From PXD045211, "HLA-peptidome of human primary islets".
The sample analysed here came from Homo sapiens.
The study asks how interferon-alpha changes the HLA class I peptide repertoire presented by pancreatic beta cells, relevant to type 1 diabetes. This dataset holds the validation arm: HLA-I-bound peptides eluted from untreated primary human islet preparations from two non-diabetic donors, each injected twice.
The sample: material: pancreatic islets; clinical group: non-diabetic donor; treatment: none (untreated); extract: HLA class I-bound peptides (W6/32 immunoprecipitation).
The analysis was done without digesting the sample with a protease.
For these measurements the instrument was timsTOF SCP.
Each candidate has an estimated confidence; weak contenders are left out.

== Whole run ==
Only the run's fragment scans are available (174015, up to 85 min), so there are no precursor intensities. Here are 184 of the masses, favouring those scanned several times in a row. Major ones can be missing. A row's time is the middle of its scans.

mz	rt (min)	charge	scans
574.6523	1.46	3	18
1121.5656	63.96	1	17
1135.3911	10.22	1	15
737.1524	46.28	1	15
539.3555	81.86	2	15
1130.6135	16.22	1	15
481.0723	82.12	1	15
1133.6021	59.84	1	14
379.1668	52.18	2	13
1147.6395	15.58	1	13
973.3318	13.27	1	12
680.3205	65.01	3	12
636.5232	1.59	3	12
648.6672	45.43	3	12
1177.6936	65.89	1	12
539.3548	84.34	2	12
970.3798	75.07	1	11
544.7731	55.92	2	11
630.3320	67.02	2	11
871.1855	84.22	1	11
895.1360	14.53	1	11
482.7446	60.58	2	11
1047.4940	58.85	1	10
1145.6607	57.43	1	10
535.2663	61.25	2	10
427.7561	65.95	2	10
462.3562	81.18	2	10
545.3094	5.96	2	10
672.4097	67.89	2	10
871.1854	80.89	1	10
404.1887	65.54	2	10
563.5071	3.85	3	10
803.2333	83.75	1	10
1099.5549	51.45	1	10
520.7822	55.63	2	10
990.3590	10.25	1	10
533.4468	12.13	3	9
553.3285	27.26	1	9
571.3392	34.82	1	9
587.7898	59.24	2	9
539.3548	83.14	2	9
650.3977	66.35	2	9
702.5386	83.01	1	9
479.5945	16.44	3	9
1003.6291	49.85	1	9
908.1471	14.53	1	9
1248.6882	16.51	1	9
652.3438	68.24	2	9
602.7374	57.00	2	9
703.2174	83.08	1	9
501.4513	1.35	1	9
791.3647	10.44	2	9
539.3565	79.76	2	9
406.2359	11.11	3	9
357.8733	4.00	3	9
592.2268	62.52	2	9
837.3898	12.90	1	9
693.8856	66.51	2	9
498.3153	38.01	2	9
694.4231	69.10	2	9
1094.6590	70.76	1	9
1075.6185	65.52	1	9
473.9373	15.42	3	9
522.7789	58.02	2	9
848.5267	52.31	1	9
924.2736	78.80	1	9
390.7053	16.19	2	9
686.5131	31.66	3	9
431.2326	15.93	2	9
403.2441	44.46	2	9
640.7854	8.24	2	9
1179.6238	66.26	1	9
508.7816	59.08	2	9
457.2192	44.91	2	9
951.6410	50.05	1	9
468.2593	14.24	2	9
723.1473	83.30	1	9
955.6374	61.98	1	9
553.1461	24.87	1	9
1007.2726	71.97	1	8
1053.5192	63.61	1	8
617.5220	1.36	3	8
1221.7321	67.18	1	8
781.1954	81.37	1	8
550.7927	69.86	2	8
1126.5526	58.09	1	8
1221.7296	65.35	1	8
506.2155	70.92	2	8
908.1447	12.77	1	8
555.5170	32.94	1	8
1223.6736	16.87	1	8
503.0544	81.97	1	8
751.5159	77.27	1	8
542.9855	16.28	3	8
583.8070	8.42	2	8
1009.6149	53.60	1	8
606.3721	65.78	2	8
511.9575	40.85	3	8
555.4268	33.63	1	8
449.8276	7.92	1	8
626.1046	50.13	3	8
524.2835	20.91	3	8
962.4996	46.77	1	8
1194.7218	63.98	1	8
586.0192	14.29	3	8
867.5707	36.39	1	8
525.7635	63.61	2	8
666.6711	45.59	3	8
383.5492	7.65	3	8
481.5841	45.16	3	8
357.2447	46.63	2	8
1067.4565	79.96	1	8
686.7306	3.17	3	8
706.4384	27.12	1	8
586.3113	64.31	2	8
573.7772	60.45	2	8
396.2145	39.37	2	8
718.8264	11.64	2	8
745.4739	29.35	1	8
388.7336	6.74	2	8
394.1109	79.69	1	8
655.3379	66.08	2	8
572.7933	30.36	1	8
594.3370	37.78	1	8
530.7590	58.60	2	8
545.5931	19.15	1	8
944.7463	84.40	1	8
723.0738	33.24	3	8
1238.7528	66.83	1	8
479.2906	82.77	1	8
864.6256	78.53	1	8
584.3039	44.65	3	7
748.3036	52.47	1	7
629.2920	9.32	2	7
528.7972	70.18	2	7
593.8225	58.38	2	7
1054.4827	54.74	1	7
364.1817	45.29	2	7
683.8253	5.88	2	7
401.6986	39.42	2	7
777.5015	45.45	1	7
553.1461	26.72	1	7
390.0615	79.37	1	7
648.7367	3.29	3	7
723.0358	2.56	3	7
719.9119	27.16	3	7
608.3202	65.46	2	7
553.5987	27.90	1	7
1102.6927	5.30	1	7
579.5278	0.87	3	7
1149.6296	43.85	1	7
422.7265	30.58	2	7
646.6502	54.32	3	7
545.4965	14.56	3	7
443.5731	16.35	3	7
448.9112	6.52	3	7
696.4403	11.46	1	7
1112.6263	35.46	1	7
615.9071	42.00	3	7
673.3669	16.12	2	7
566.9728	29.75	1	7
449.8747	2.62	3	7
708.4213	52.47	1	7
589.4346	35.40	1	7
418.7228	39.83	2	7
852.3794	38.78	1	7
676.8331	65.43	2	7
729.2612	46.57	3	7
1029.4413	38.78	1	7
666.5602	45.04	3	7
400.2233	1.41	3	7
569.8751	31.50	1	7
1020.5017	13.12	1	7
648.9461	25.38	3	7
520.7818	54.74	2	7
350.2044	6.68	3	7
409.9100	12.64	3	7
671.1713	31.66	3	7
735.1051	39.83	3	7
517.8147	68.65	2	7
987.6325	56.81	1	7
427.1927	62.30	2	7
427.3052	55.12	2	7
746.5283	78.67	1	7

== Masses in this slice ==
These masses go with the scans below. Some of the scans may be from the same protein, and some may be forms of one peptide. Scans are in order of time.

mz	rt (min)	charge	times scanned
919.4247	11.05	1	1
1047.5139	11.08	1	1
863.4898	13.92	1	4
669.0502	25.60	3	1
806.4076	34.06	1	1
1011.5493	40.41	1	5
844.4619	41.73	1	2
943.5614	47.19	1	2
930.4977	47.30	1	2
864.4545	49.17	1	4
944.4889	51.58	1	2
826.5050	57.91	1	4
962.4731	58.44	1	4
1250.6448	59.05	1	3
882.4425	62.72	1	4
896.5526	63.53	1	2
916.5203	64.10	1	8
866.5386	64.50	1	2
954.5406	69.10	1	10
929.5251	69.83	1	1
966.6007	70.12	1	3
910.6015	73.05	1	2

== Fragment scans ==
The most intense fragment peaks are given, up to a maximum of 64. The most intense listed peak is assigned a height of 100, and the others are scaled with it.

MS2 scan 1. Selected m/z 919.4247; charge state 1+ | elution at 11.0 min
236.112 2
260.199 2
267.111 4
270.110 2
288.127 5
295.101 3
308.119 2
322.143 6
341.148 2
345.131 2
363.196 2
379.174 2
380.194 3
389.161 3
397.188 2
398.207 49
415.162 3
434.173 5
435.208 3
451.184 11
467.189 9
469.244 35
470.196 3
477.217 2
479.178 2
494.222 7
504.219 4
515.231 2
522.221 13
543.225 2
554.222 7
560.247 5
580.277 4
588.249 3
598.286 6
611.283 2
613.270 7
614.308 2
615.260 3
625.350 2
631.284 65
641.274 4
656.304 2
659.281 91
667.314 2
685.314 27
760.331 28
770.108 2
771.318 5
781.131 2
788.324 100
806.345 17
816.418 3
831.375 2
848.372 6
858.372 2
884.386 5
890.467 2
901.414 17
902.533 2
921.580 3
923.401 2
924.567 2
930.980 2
Peptide call: AYSEAHEI
Match confidence: 99%
Source protein: 14-3-3 protein gamma (YWHAG, P61981)
Peak assignments:
y3	398.207
y4	469.244
y5	598.286
y6	685.314
y7	848.372
b3	322.143
b4	451.184
b5	522.221
b6	659.281
b7	788.324
y3-H2O	380.194
y5-H2O	580.277
y6-H2O	667.314
b5-H2O	504.219
b6-H2O	641.274
a5	494.222
a6	631.284
a7	760.331
prec-H2O	901.414
internal HE	267.111
internal EAHE	467.189

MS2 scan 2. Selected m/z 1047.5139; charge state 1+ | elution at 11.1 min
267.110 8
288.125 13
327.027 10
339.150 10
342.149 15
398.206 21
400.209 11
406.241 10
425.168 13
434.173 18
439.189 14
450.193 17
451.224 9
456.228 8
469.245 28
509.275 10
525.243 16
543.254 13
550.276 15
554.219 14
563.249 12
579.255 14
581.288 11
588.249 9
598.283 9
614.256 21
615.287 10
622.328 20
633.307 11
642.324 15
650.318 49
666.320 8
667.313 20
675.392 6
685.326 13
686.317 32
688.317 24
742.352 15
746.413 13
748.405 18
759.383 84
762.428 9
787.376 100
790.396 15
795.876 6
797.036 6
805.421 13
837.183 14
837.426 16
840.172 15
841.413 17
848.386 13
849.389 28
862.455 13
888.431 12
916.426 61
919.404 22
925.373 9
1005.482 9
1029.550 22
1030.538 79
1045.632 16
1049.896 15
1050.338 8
Against scan 1, this peptide measures about 128.09 Da heavier. The peaks in common include that scan's y3, y4, y5, y6 and y7. Shifted by that mass: scan 1's b5 to 650.318 (b6 here), b6 to 787.376 (b7 here), b7 to 916.426 (b8 here).
Peptide call: KAYSEAHEI
Match confidence: 99%
Source protein: 14-3-3 protein gamma (YWHAG, P61981)
Peak assignments:
y3	398.206
y4	469.245
y5	598.283
y6	685.326
y7	848.386
y8	919.404
b6	650.318
b7	787.376
b8	916.426
y4-H2O	451.224
y6-H2O	667.313
b6-NH3	633.307
a6	622.328
a7	759.383
a8	888.431
internal SEA	288.125

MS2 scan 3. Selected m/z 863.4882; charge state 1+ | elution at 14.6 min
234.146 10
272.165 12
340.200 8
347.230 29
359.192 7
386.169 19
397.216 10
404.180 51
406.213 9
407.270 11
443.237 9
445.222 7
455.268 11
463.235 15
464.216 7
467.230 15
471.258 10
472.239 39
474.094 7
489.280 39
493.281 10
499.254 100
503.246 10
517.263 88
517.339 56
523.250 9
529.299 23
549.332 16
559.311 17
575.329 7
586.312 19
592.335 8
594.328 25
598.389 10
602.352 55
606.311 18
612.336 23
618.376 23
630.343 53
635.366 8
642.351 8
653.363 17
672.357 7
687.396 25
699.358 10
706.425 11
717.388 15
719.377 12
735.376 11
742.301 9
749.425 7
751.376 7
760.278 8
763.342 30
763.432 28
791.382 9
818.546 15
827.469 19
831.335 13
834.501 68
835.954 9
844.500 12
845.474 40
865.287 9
Peptide call: GTSTGIISK
Match confidence: 99%
Source protein: Serine/threonine-protein kinase MARK1 (MARK1, Q9P0L2)
Peak assignments:
y2	234.146
y3	347.230
y5	517.339
y6	618.376
b5	404.180
b6	517.263
b7	630.343
b8	717.388
y7-H2O	687.396
b5-H2O	386.169
b6-H2O	499.254
b7-H2O	612.336
b8-H2O	699.358
a7	602.352
prec-H2O	845.474
internal TGI	272.165
internal STGI	359.192

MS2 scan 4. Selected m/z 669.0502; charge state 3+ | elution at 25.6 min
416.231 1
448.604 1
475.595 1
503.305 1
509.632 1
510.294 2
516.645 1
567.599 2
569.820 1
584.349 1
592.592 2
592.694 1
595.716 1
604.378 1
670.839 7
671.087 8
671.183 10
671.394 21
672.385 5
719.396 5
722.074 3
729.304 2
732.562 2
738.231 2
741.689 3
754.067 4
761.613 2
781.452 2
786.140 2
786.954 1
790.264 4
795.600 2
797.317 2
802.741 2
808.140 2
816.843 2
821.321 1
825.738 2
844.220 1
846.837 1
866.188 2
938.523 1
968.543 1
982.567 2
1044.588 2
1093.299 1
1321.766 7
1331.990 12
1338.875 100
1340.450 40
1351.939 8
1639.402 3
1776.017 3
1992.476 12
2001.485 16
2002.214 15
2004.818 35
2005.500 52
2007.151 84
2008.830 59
Peptide call: unidentified

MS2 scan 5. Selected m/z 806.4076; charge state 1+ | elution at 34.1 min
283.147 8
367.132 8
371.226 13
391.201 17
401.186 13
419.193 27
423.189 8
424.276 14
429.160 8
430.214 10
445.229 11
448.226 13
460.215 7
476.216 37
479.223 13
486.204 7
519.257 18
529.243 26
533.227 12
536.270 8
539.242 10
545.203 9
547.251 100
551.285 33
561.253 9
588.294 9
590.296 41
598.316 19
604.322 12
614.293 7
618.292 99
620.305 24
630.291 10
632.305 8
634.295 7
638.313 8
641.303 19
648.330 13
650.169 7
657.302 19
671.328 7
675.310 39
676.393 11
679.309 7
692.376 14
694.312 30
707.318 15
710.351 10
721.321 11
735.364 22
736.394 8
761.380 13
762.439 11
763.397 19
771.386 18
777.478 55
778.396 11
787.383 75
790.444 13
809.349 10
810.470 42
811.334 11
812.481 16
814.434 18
Peptide call: APSYGAAGL
Match confidence: 99%
Source protein: Transcription factor Jun (JUN, P05412)
Peak assignments:
y6	551.285
y7	638.313
y8	735.364
b4	419.193
b5	476.216
b6	547.251
b7	618.292
b8	675.310
y7-H2O	620.305
b4-H2O	401.186
b6-H2O	529.243
b8-H2O	657.302
a4	391.201
a5	448.226
a6	519.257
a7	590.296

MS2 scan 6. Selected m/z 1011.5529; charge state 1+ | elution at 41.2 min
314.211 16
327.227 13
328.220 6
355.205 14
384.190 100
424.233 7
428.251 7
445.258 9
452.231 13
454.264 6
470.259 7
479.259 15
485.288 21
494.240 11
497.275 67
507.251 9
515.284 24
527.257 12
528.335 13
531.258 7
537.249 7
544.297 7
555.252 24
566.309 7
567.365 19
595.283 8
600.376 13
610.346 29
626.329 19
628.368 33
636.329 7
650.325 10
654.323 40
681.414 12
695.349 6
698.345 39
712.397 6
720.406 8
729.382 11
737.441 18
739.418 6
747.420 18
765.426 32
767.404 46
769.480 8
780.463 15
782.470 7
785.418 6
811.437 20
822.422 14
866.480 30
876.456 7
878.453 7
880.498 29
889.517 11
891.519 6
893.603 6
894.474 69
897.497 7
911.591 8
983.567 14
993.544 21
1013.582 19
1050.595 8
Peptide call: SILSNIHEV
Match confidence: 98%
Source protein: Phospholipid-transporting ATPase ABCA1 (ABCA1, O95477)
Peak assignments:
y3	384.190
y4	497.275
y6	698.345
y7	811.437
b3	314.211
b5	515.284
b6	628.368
b7	765.426
b8	894.474
y4-H2O	479.259
b7-H2O	747.420
b8-H2O	876.456
a6	600.376
a7	737.441
a8	866.480
prec-H2O	993.544
internal ILSN	428.251
internal SNIH	452.231
internal NIHE	494.240

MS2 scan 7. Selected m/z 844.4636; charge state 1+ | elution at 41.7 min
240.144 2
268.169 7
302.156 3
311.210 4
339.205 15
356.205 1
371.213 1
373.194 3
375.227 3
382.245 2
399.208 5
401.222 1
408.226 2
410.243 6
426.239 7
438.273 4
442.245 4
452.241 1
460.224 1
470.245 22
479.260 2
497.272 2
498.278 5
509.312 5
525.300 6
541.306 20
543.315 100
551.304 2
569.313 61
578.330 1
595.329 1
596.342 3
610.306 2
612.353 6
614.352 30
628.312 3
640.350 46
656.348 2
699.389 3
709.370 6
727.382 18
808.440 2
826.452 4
Peptide call: MVAPAVASV
Match confidence: 99%
Source protein: Transcription factor Jun (JUN, P05412)
Peak assignments:
y4	375.227
y6	543.315
y7	614.352
b3	302.156
b4	399.208
b5	470.245
b6	569.313
b7	640.350
b8	727.382
y6-H2O	525.300
y7-H2O	596.342
b6-H2O	551.304
b8-H2O	709.370
a4	371.213
a5	442.245
a7	612.353
a8	699.389
prec-H2O	826.452
internal VAP	268.169
internal VAPA	339.205
internal PAVAS	426.239

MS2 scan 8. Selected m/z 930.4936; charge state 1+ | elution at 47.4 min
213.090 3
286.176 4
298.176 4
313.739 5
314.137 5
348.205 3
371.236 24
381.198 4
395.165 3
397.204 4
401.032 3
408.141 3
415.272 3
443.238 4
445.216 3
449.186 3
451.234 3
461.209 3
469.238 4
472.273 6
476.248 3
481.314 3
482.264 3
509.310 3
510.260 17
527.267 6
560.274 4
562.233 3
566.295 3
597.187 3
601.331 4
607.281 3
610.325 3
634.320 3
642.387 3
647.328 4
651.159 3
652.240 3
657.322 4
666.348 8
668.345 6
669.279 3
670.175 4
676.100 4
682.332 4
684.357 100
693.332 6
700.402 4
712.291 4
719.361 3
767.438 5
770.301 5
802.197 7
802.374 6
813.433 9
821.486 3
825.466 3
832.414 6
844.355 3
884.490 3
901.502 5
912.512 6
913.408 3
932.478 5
Peptide call: FVPDTPVGV
Match confidence: 95%
Source protein: IQ motif and SEC7 domain-containing protein 1 (IQSEC1, Q6DN90)
Peak assignments:
y4	371.236
y5	472.273
y7	684.357
b5	560.274
b6	657.322
b8	813.433
y7-H2O	666.348
prec-H2O	912.512
internal PD	213.090
internal TPV	298.176
internal PDT	314.137
internal PDTPV	510.260

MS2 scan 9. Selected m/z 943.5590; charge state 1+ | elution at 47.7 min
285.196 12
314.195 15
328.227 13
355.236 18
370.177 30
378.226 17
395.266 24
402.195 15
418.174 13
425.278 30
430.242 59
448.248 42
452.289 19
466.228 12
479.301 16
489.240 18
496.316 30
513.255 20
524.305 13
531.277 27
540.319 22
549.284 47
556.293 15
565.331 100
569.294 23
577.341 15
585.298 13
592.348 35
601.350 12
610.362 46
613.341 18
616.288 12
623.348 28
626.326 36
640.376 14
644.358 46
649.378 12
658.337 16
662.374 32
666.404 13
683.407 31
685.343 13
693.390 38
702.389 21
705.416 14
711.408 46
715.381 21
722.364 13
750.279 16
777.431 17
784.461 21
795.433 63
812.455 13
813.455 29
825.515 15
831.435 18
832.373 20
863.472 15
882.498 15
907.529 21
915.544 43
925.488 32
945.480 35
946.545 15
Peptide call: APILTNTTL
Match confidence: 99%
Source protein: Syndetin (VPS50, Q96JG6)
Peak assignments:
y4	448.248
y5	549.284
y6	662.374
b4	395.266
b5	496.316
b6	610.362
b7	711.408
b8	812.455
y5-H2O	531.277
y6-H2O	644.358
b6-H2O	592.348
b7-H2O	693.390
b8-NH3	795.433
a7	683.407
a8	784.461
internal ILT	328.227
internal PILT	425.278
internal PILTNT	640.376

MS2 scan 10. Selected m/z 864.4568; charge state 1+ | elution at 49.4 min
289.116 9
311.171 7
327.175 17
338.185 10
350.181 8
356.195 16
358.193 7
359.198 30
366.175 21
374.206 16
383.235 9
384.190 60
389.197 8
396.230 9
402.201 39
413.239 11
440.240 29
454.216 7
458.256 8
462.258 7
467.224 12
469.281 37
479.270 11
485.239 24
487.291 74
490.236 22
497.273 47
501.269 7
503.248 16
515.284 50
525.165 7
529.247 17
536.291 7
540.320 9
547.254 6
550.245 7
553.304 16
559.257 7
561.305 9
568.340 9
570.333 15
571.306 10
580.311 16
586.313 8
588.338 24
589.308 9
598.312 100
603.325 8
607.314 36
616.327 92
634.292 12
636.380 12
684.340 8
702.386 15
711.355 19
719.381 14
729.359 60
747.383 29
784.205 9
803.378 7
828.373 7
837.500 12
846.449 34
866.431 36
Peptide call: GSISGITMV
Match confidence: 99%
Source protein: ATP synthase F(0) complex subunit f, mitochondrial (ATP5MF, P56134)
Peak assignments:
y3	350.181
y6	607.314
b5	402.201
b6	515.284
b7	616.327
b8	747.383
y6-H2O	589.308
y7-H2O	702.386
b4-H2O	327.175
b5-H2O	384.190
b6-H2O	497.273
b7-H2O	598.312
b8-H2O	729.359
a5	374.206
a6	487.291
a7	588.338
a8	719.381
prec-H2O	846.449
internal SGIT	359.198

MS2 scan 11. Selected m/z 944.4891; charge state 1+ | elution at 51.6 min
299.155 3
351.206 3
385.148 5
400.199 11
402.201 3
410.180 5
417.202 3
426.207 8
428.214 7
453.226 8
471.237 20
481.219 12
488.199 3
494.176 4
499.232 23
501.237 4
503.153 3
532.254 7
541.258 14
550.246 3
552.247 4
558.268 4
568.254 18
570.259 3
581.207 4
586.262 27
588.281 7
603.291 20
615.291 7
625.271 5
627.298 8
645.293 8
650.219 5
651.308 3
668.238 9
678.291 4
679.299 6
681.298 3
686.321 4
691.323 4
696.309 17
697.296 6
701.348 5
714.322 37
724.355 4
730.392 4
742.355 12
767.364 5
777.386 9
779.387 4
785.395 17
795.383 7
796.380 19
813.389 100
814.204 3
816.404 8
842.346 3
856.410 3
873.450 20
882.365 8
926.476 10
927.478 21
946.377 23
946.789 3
Peptide call: APGSWSQVL
Match confidence: 99%
Source protein: tRNA (cytidine(32)/guanosine(34)-2'-O)-methyltransferase (FTSJ1, Q9UET6)
Peak assignments:
y8	873.450
b5	499.232
b6	586.262
b7	714.322
b8	813.389
y8-NH3	856.410
b5-H2O	481.219
b6-H2O	568.254
b7-H2O	696.309
b7-NH3	697.296
b8-H2O	795.383
a5	471.237
a6	558.268
a7	686.321
a8	785.395
prec-H2O	926.476

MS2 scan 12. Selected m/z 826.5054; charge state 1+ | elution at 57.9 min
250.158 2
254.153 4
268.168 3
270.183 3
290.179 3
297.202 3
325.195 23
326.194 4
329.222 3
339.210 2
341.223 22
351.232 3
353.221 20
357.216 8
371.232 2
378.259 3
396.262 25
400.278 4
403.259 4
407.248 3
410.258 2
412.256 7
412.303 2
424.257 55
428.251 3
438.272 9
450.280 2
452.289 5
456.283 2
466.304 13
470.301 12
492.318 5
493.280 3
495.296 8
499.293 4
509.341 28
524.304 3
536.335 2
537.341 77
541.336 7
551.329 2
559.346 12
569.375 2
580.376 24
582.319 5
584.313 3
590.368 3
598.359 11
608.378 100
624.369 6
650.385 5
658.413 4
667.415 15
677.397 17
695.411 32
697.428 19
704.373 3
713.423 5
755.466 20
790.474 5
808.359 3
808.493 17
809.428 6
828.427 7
Peptide call: APVGVLASL
Match confidence: 99%
Source protein: Neurobeachin-like protein 2 (NBEAL2, Q6ZNJ1)
Peak assignments:
y3	290.179
y4	403.259
y6	559.346
y7	658.413
y8	755.466
b3	268.168
b4	325.195
b5	424.257
b6	537.341
b7	608.378
b8	695.411
y6-H2O	541.336
b7-H2O	590.368
b8-H2O	677.397
a5	396.262
a6	509.341
a7	580.376
a8	667.415
prec-H2O	808.493
internal PVG	254.153
internal GVL	270.183
internal GVLA	341.223
internal PVGV	353.221
internal VLAS	371.232
internal PVGVL	466.304
b4 isotope	326.194

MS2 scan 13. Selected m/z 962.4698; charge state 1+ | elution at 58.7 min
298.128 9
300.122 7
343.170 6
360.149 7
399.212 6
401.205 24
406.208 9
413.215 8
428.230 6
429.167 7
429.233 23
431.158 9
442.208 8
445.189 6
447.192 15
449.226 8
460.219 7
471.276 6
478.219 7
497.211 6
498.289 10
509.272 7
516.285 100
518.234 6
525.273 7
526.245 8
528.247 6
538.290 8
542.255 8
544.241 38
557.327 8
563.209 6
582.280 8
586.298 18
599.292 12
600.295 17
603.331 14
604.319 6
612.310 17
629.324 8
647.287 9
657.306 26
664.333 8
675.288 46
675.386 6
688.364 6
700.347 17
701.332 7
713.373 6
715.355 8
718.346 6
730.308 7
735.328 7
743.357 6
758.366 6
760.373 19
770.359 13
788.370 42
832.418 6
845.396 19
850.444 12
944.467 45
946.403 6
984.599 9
Peptide call: MLDSPMLGV
Match confidence: 99%
Source protein: Hamartin (TSC1, Q92574)
Peak assignments:
y5	516.285
y6	603.331
y7	718.346
b4	447.192
b5	544.241
b6	675.288
b7	788.370
b8	845.396
y7-H2O	700.347
b5-H2O	526.245
b7-H2O	770.359
a6	647.287
a7	760.373
prec-H2O	944.467
internal DSP	300.122
internal PMLG	399.212
internal DSPM	431.158

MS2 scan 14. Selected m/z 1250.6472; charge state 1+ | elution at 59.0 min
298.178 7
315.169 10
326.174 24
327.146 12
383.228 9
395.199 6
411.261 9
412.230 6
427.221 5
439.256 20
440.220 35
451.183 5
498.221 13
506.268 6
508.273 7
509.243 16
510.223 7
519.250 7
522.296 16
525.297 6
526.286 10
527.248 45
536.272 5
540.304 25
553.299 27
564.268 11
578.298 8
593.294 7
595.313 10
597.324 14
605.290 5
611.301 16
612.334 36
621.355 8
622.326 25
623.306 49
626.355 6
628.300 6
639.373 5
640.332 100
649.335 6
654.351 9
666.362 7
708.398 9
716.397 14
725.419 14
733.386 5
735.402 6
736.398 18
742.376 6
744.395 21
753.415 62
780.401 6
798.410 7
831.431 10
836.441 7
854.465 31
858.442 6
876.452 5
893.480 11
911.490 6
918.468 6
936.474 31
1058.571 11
Peptide call: SLNPDIITGFSS
Match confidence: 99%
Source protein: NADH-ubiquinone oxidoreductase chain 4 (MT-ND4, P03905)
Peak assignments:
y5	498.221
y6	611.301
y9	936.474
b3	315.169
b4	412.230
b5	527.248
b6	640.332
b7	753.415
b8	854.465
b9	911.490
b10	1058.571
y6-H2O	593.294
y9-H2O	918.468
b6-H2O	622.326
b6-NH3	623.306
b7-H2O	735.402
b7-NH3	736.398
b8-H2O	836.441
b9-H2O	893.480
a6	612.334
a7	725.419
internal PDI	326.174
internal PDII	439.256
internal LNPD	440.220
internal PDIIT	540.304
internal PDIITG	597.324

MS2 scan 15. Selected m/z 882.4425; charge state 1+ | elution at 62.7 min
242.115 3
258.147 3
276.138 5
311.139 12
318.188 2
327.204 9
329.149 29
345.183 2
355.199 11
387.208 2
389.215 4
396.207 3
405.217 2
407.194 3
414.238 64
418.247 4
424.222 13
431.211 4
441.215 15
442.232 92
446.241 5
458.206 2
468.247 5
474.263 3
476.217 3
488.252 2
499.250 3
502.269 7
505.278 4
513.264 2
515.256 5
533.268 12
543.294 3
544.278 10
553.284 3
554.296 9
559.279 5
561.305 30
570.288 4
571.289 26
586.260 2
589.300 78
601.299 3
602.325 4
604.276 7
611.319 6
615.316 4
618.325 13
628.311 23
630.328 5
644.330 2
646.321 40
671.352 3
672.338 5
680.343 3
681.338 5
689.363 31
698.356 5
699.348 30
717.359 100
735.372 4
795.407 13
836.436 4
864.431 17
Peptide call: SPSGIFGAF
Match confidence: 98%
Source protein: ATP synthase F(0) complex subunit f, mitochondrial (ATP5MF, P56134)
Peak assignments:
y4	441.215
y5	554.296
y6	611.319
y7	698.356
y8	795.407
b4	329.149
b5	442.232
b6	589.300
b7	646.321
b8	717.359
y3-H2O	276.138
y7-H2O	680.343
b4-H2O	311.139
b5-H2O	424.222
b6-H2O	571.289
b7-H2O	628.311
b8-H2O	699.348
a5	414.238
a6	561.305
a7	618.325
a8	689.363
prec-H2O	864.431
internal PSG	242.115
internal SGI	258.147
internal GIF	318.188
internal PSGI	355.199
internal IFGA	389.215
internal SGIF	405.217
internal PSGIF	502.269

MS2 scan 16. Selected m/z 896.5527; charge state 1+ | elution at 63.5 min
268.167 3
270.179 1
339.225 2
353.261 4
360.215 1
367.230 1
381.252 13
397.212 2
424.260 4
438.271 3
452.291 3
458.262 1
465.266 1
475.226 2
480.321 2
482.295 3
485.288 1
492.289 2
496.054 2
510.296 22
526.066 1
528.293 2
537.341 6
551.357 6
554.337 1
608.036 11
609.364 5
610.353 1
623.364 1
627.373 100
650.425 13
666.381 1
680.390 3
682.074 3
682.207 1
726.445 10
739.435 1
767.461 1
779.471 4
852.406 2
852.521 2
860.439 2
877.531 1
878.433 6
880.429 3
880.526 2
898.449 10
Peptide call: AVVPGLLEV
Match confidence: 99%
Source protein: Neurobeachin-like protein 2 (NBEAL2, Q6ZNJ1)
Peak assignments:
y3	360.215
y6	627.373
y7	726.445
b3	270.179
b4	367.230
b5	424.260
b6	537.341
b7	650.425
b8	779.471
y6-H2O	609.364
internal PGL	268.167
internal PGLL	381.252
internal PGLLE	510.296

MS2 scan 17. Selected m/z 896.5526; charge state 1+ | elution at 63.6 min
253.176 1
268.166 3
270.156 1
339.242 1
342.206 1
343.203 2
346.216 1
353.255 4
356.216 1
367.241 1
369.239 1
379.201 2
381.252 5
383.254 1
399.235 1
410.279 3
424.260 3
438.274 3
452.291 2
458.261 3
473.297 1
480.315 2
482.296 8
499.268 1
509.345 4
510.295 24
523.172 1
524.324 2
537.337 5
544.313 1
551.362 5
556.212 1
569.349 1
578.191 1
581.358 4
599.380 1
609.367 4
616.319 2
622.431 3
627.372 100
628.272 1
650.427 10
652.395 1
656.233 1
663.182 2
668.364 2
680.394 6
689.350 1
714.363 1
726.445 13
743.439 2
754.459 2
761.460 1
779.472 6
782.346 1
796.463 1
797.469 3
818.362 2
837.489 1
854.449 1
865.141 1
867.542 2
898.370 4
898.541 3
Same precursor as scan 16 and at about the same time. Shared peaks include scan 16's b5, b6, b7, b8, y6 and y7.
Peptide call: AVVPGLLEV
Match confidence: 99%
Source protein: Neurobeachin-like protein 2 (NBEAL2, Q6ZNJ1)
Peak assignments:
y4	473.297
y6	627.372
y7	726.445
b4	367.241
b5	424.260
b6	537.337
b7	650.427
b8	779.472
y3-H2O	342.206
y6-H2O	609.367
b8-H2O	761.460
a4	339.242
a6	509.345
a7	622.431
internal PGL	268.166
internal LLE	356.216
internal PGLL	381.252
internal PGLLE	510.295

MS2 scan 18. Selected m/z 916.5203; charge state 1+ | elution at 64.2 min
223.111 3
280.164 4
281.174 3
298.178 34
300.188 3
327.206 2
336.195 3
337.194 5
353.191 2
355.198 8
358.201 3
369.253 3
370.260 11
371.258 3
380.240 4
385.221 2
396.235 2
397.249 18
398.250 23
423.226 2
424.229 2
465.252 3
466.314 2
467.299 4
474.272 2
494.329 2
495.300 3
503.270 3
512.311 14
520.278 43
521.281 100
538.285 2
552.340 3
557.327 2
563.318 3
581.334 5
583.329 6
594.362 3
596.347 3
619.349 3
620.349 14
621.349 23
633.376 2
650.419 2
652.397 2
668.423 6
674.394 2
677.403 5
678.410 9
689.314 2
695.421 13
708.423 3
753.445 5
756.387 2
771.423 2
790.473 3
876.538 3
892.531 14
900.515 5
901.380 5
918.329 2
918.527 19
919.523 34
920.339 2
Peptide call: SPIVPSLGF
Match confidence: 99%
Source protein: Pancreatic lipase-related protein 2 (PNLIPRP2, P54317)
Peak assignments:
y2	223.111
y3	336.195
y4	423.226
y5	520.278
y6	619.349
b3	298.178
b4	397.249
b6	581.334
b6-H2O	563.318
a4	369.253
internal PSLG	355.198

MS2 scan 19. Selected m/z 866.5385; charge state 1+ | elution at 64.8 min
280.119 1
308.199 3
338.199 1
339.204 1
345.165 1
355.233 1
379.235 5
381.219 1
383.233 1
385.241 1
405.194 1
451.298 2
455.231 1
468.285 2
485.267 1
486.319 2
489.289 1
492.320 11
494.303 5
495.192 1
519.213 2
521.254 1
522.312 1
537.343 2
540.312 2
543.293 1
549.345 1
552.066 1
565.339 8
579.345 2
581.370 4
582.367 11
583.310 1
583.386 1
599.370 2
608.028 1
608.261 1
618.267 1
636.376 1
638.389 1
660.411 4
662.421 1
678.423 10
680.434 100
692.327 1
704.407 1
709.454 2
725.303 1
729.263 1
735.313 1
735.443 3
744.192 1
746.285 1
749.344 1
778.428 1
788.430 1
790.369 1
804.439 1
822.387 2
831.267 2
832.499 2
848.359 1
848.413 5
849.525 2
Peptide call: SVPPLALGL
Match confidence: 99%
Source protein: Engulfment and cell motility protein 3 (ELMO3, Q96BJ8)
Peak assignments:
y6	583.386
y7	680.434
b4	381.219
b5	494.303
b6	565.339
b7	678.423
b8	735.443
y4-H2O	355.233
b7-H2O	660.411
a6	537.343
prec-NH3	849.525
internal PPL	308.199
internal PPLA	379.235
internal PPLAL	492.320
internal PPLALG	549.345

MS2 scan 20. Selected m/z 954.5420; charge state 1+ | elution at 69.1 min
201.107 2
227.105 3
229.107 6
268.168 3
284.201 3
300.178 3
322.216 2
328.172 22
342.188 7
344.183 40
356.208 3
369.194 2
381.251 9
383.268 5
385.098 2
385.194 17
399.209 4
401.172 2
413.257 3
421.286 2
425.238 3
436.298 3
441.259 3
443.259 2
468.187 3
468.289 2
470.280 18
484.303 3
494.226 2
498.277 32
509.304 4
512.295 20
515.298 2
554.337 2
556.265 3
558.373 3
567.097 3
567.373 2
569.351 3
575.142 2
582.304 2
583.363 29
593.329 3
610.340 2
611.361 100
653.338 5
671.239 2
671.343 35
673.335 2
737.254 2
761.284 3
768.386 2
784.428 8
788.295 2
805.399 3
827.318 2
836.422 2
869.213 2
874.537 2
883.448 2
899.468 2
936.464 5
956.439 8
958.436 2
Peptide call: GILPMVPEV
Match confidence: 99%
Source protein: Double-stranded RNA-binding protein Staufen homolog 1 (STAU1, O95793)
Peak assignments:
y3	344.183
y4	443.259
y6	671.343
y7	784.428
b3	284.201
b4	381.251
b5	512.295
b6	611.361
y4-H2O	425.238
y6-H2O	653.338
a5	484.303
a6	583.363
internal PE	227.105
internal PMV	328.172
internal LPM	342.188
internal LPMV	441.259

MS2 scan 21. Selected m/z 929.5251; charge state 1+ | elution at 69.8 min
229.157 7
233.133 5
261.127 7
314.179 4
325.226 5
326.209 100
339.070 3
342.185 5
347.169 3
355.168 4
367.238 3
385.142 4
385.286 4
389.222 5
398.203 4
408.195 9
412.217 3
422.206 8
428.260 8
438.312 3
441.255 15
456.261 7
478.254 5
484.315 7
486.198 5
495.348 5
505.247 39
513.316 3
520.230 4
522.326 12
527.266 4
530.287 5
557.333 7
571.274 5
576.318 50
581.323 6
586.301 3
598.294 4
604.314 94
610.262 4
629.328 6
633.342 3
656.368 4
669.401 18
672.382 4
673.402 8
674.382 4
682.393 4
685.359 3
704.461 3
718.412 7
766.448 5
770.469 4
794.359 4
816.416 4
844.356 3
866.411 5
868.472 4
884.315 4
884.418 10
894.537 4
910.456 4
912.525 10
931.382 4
Peptide call: YPFPVPPL
Match confidence: 99%
Source protein: Double-stranded RNA-binding protein Staufen homolog 1 (STAU1, O95793)
Peak assignments:
y2	229.157
y3	326.209
y5	522.326
y6	669.401
y7	766.448
b2	261.127
b3	408.195
b4	505.247
b5	604.314
b5-H2O	586.301
a2	233.133
a5	576.318
internal PFP	342.185
internal PFPV	441.255

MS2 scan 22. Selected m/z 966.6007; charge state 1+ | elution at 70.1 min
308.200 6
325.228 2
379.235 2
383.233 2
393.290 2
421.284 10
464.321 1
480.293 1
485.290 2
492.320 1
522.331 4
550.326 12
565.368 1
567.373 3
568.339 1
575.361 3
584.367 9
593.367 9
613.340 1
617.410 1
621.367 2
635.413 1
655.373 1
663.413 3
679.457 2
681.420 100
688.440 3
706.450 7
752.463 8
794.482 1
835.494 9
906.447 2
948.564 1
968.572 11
Peptide call: TLAPPILEL
Match confidence: 99%
Source protein: Engulfment and cell motility protein 3 (ELMO3, Q96BJ8)
Peak assignments:
y5	584.367
y6	681.420
y7	752.463
b4	383.233
b6	593.367
b7	706.450
b8	835.494
y6-H2O	663.413
b6-H2O	575.361
b7-H2O	688.440
a6	565.368
internal PPI	308.200
internal LAPP	379.235
internal PPIL	421.284
internal PPILE	550.326

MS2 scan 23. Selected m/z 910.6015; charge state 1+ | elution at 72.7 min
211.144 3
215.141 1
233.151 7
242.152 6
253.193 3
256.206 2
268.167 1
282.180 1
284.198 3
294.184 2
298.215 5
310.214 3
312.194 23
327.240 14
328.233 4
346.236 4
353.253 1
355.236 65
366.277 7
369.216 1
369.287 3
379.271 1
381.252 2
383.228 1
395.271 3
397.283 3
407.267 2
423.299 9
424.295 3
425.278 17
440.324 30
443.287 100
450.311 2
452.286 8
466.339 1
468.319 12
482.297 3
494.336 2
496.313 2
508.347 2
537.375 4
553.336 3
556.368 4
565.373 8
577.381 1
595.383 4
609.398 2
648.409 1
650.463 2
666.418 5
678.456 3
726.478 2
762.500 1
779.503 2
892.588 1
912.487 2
Peptide call: ALLGIPLTL
Match confidence: 99%
Source protein: Potassium channel subfamily K member 3 (KCNK3, O14649) (or a close relative)
Peak assignments:
y2	233.151
y3	346.236
y4	443.287
y5	556.368
y7	726.478
b3	298.215
b4	355.236
b5	468.319
b6	565.373
b7	678.456
b8	779.503
y2-H2O	215.141
y4-H2O	425.278
y6-H2O	595.383
b5-H2O	450.311
a4	327.240
a5	440.324
a6	537.375
a7	650.463
prec-H2O	892.588
internal IP	211.144
internal GIP	268.167
internal LLG	284.198
internal PLT-H2O	294.184
internal PLT	312.194
internal LGIP	381.252
internal LLGI	397.283

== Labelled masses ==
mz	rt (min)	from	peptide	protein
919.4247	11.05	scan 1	AYSEAHEI	YWHAG
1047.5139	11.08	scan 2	KAYSEAHEI	YWHAG
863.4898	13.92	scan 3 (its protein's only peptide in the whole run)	GTSTGIISK	MARK1 (rests on one peptide)
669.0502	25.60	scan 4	no label	-
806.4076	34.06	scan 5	APSYGAAGL	JUN
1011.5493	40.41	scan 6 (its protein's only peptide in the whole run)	SILSNIHEV	ABCA1 (rests on one peptide)
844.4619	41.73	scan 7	MVAPAVASV	JUN
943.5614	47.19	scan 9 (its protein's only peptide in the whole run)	APILTNTTL	VPS50 (rests on one peptide)
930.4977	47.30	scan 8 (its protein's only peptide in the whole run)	FVPDTPVGV	IQSEC1 (rests on one peptide)
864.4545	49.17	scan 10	GSISGITMV	ATP5MF
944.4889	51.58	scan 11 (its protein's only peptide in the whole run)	APGSWSQVL	FTSJ1 (rests on one peptide)
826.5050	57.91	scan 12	APVGVLASL	NBEAL2
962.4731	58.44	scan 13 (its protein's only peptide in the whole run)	MLDSPMLGV	TSC1 (rests on one peptide)
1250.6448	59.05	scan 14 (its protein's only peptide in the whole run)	SLNPDIITGFSS	MT-ND4 (rests on one peptide)
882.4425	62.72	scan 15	SPSGIFGAF	ATP5MF
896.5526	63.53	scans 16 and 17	AVVPGLLEV	NBEAL2
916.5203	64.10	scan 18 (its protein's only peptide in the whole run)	SPIVPSLGF	PNLIPRP2 (rests on one peptide)
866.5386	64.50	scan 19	SVPPLALGL	ELMO3
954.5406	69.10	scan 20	GILPMVPEV	STAU1
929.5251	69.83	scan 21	YPFPVPPL	STAU1
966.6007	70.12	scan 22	TLAPPILEL	ELMO3
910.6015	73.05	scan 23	ALLGIPLTL	KCNK3 (or a close relative)

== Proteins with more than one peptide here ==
- Scans 1 and 2: 2 peptides of 14-3-3 protein gamma (YWHAG, P61981). These scans cover residues 152-160 of its 247 residues.
- Scans 5 and 7: 2 peptides of Transcription factor Jun (JUN, P05412). These scans cover residues 142-150 and 187-195 of its 331 residues.
- Scans 10 and 15: 2 peptides of ATP synthase F(0) complex subunit f, mitochondrial (ATP5MF, P56134). These scans cover residues 36-44 and 61-69 of its 94 residues.
- Scans 12, 16 and 17: 2 peptides of Neurobeachin-like protein 2 (NBEAL2, Q6ZNJ1). These scans cover residues 1511-1519 and 1933-1941 of its 2754 residues.
- Scans 19 and 22: 2 peptides of Engulfment and cell motility protein 3 (ELMO3, Q96BJ8). These scans cover residues 184-192 and 515-523 of its 720 residues.
- Scans 20 and 21: 2 peptides of Double-stranded RNA-binding protein Staufen homolog 1 (STAU1, O95793). These scans cover residues 118-125 and 416-424 of its 577 residues.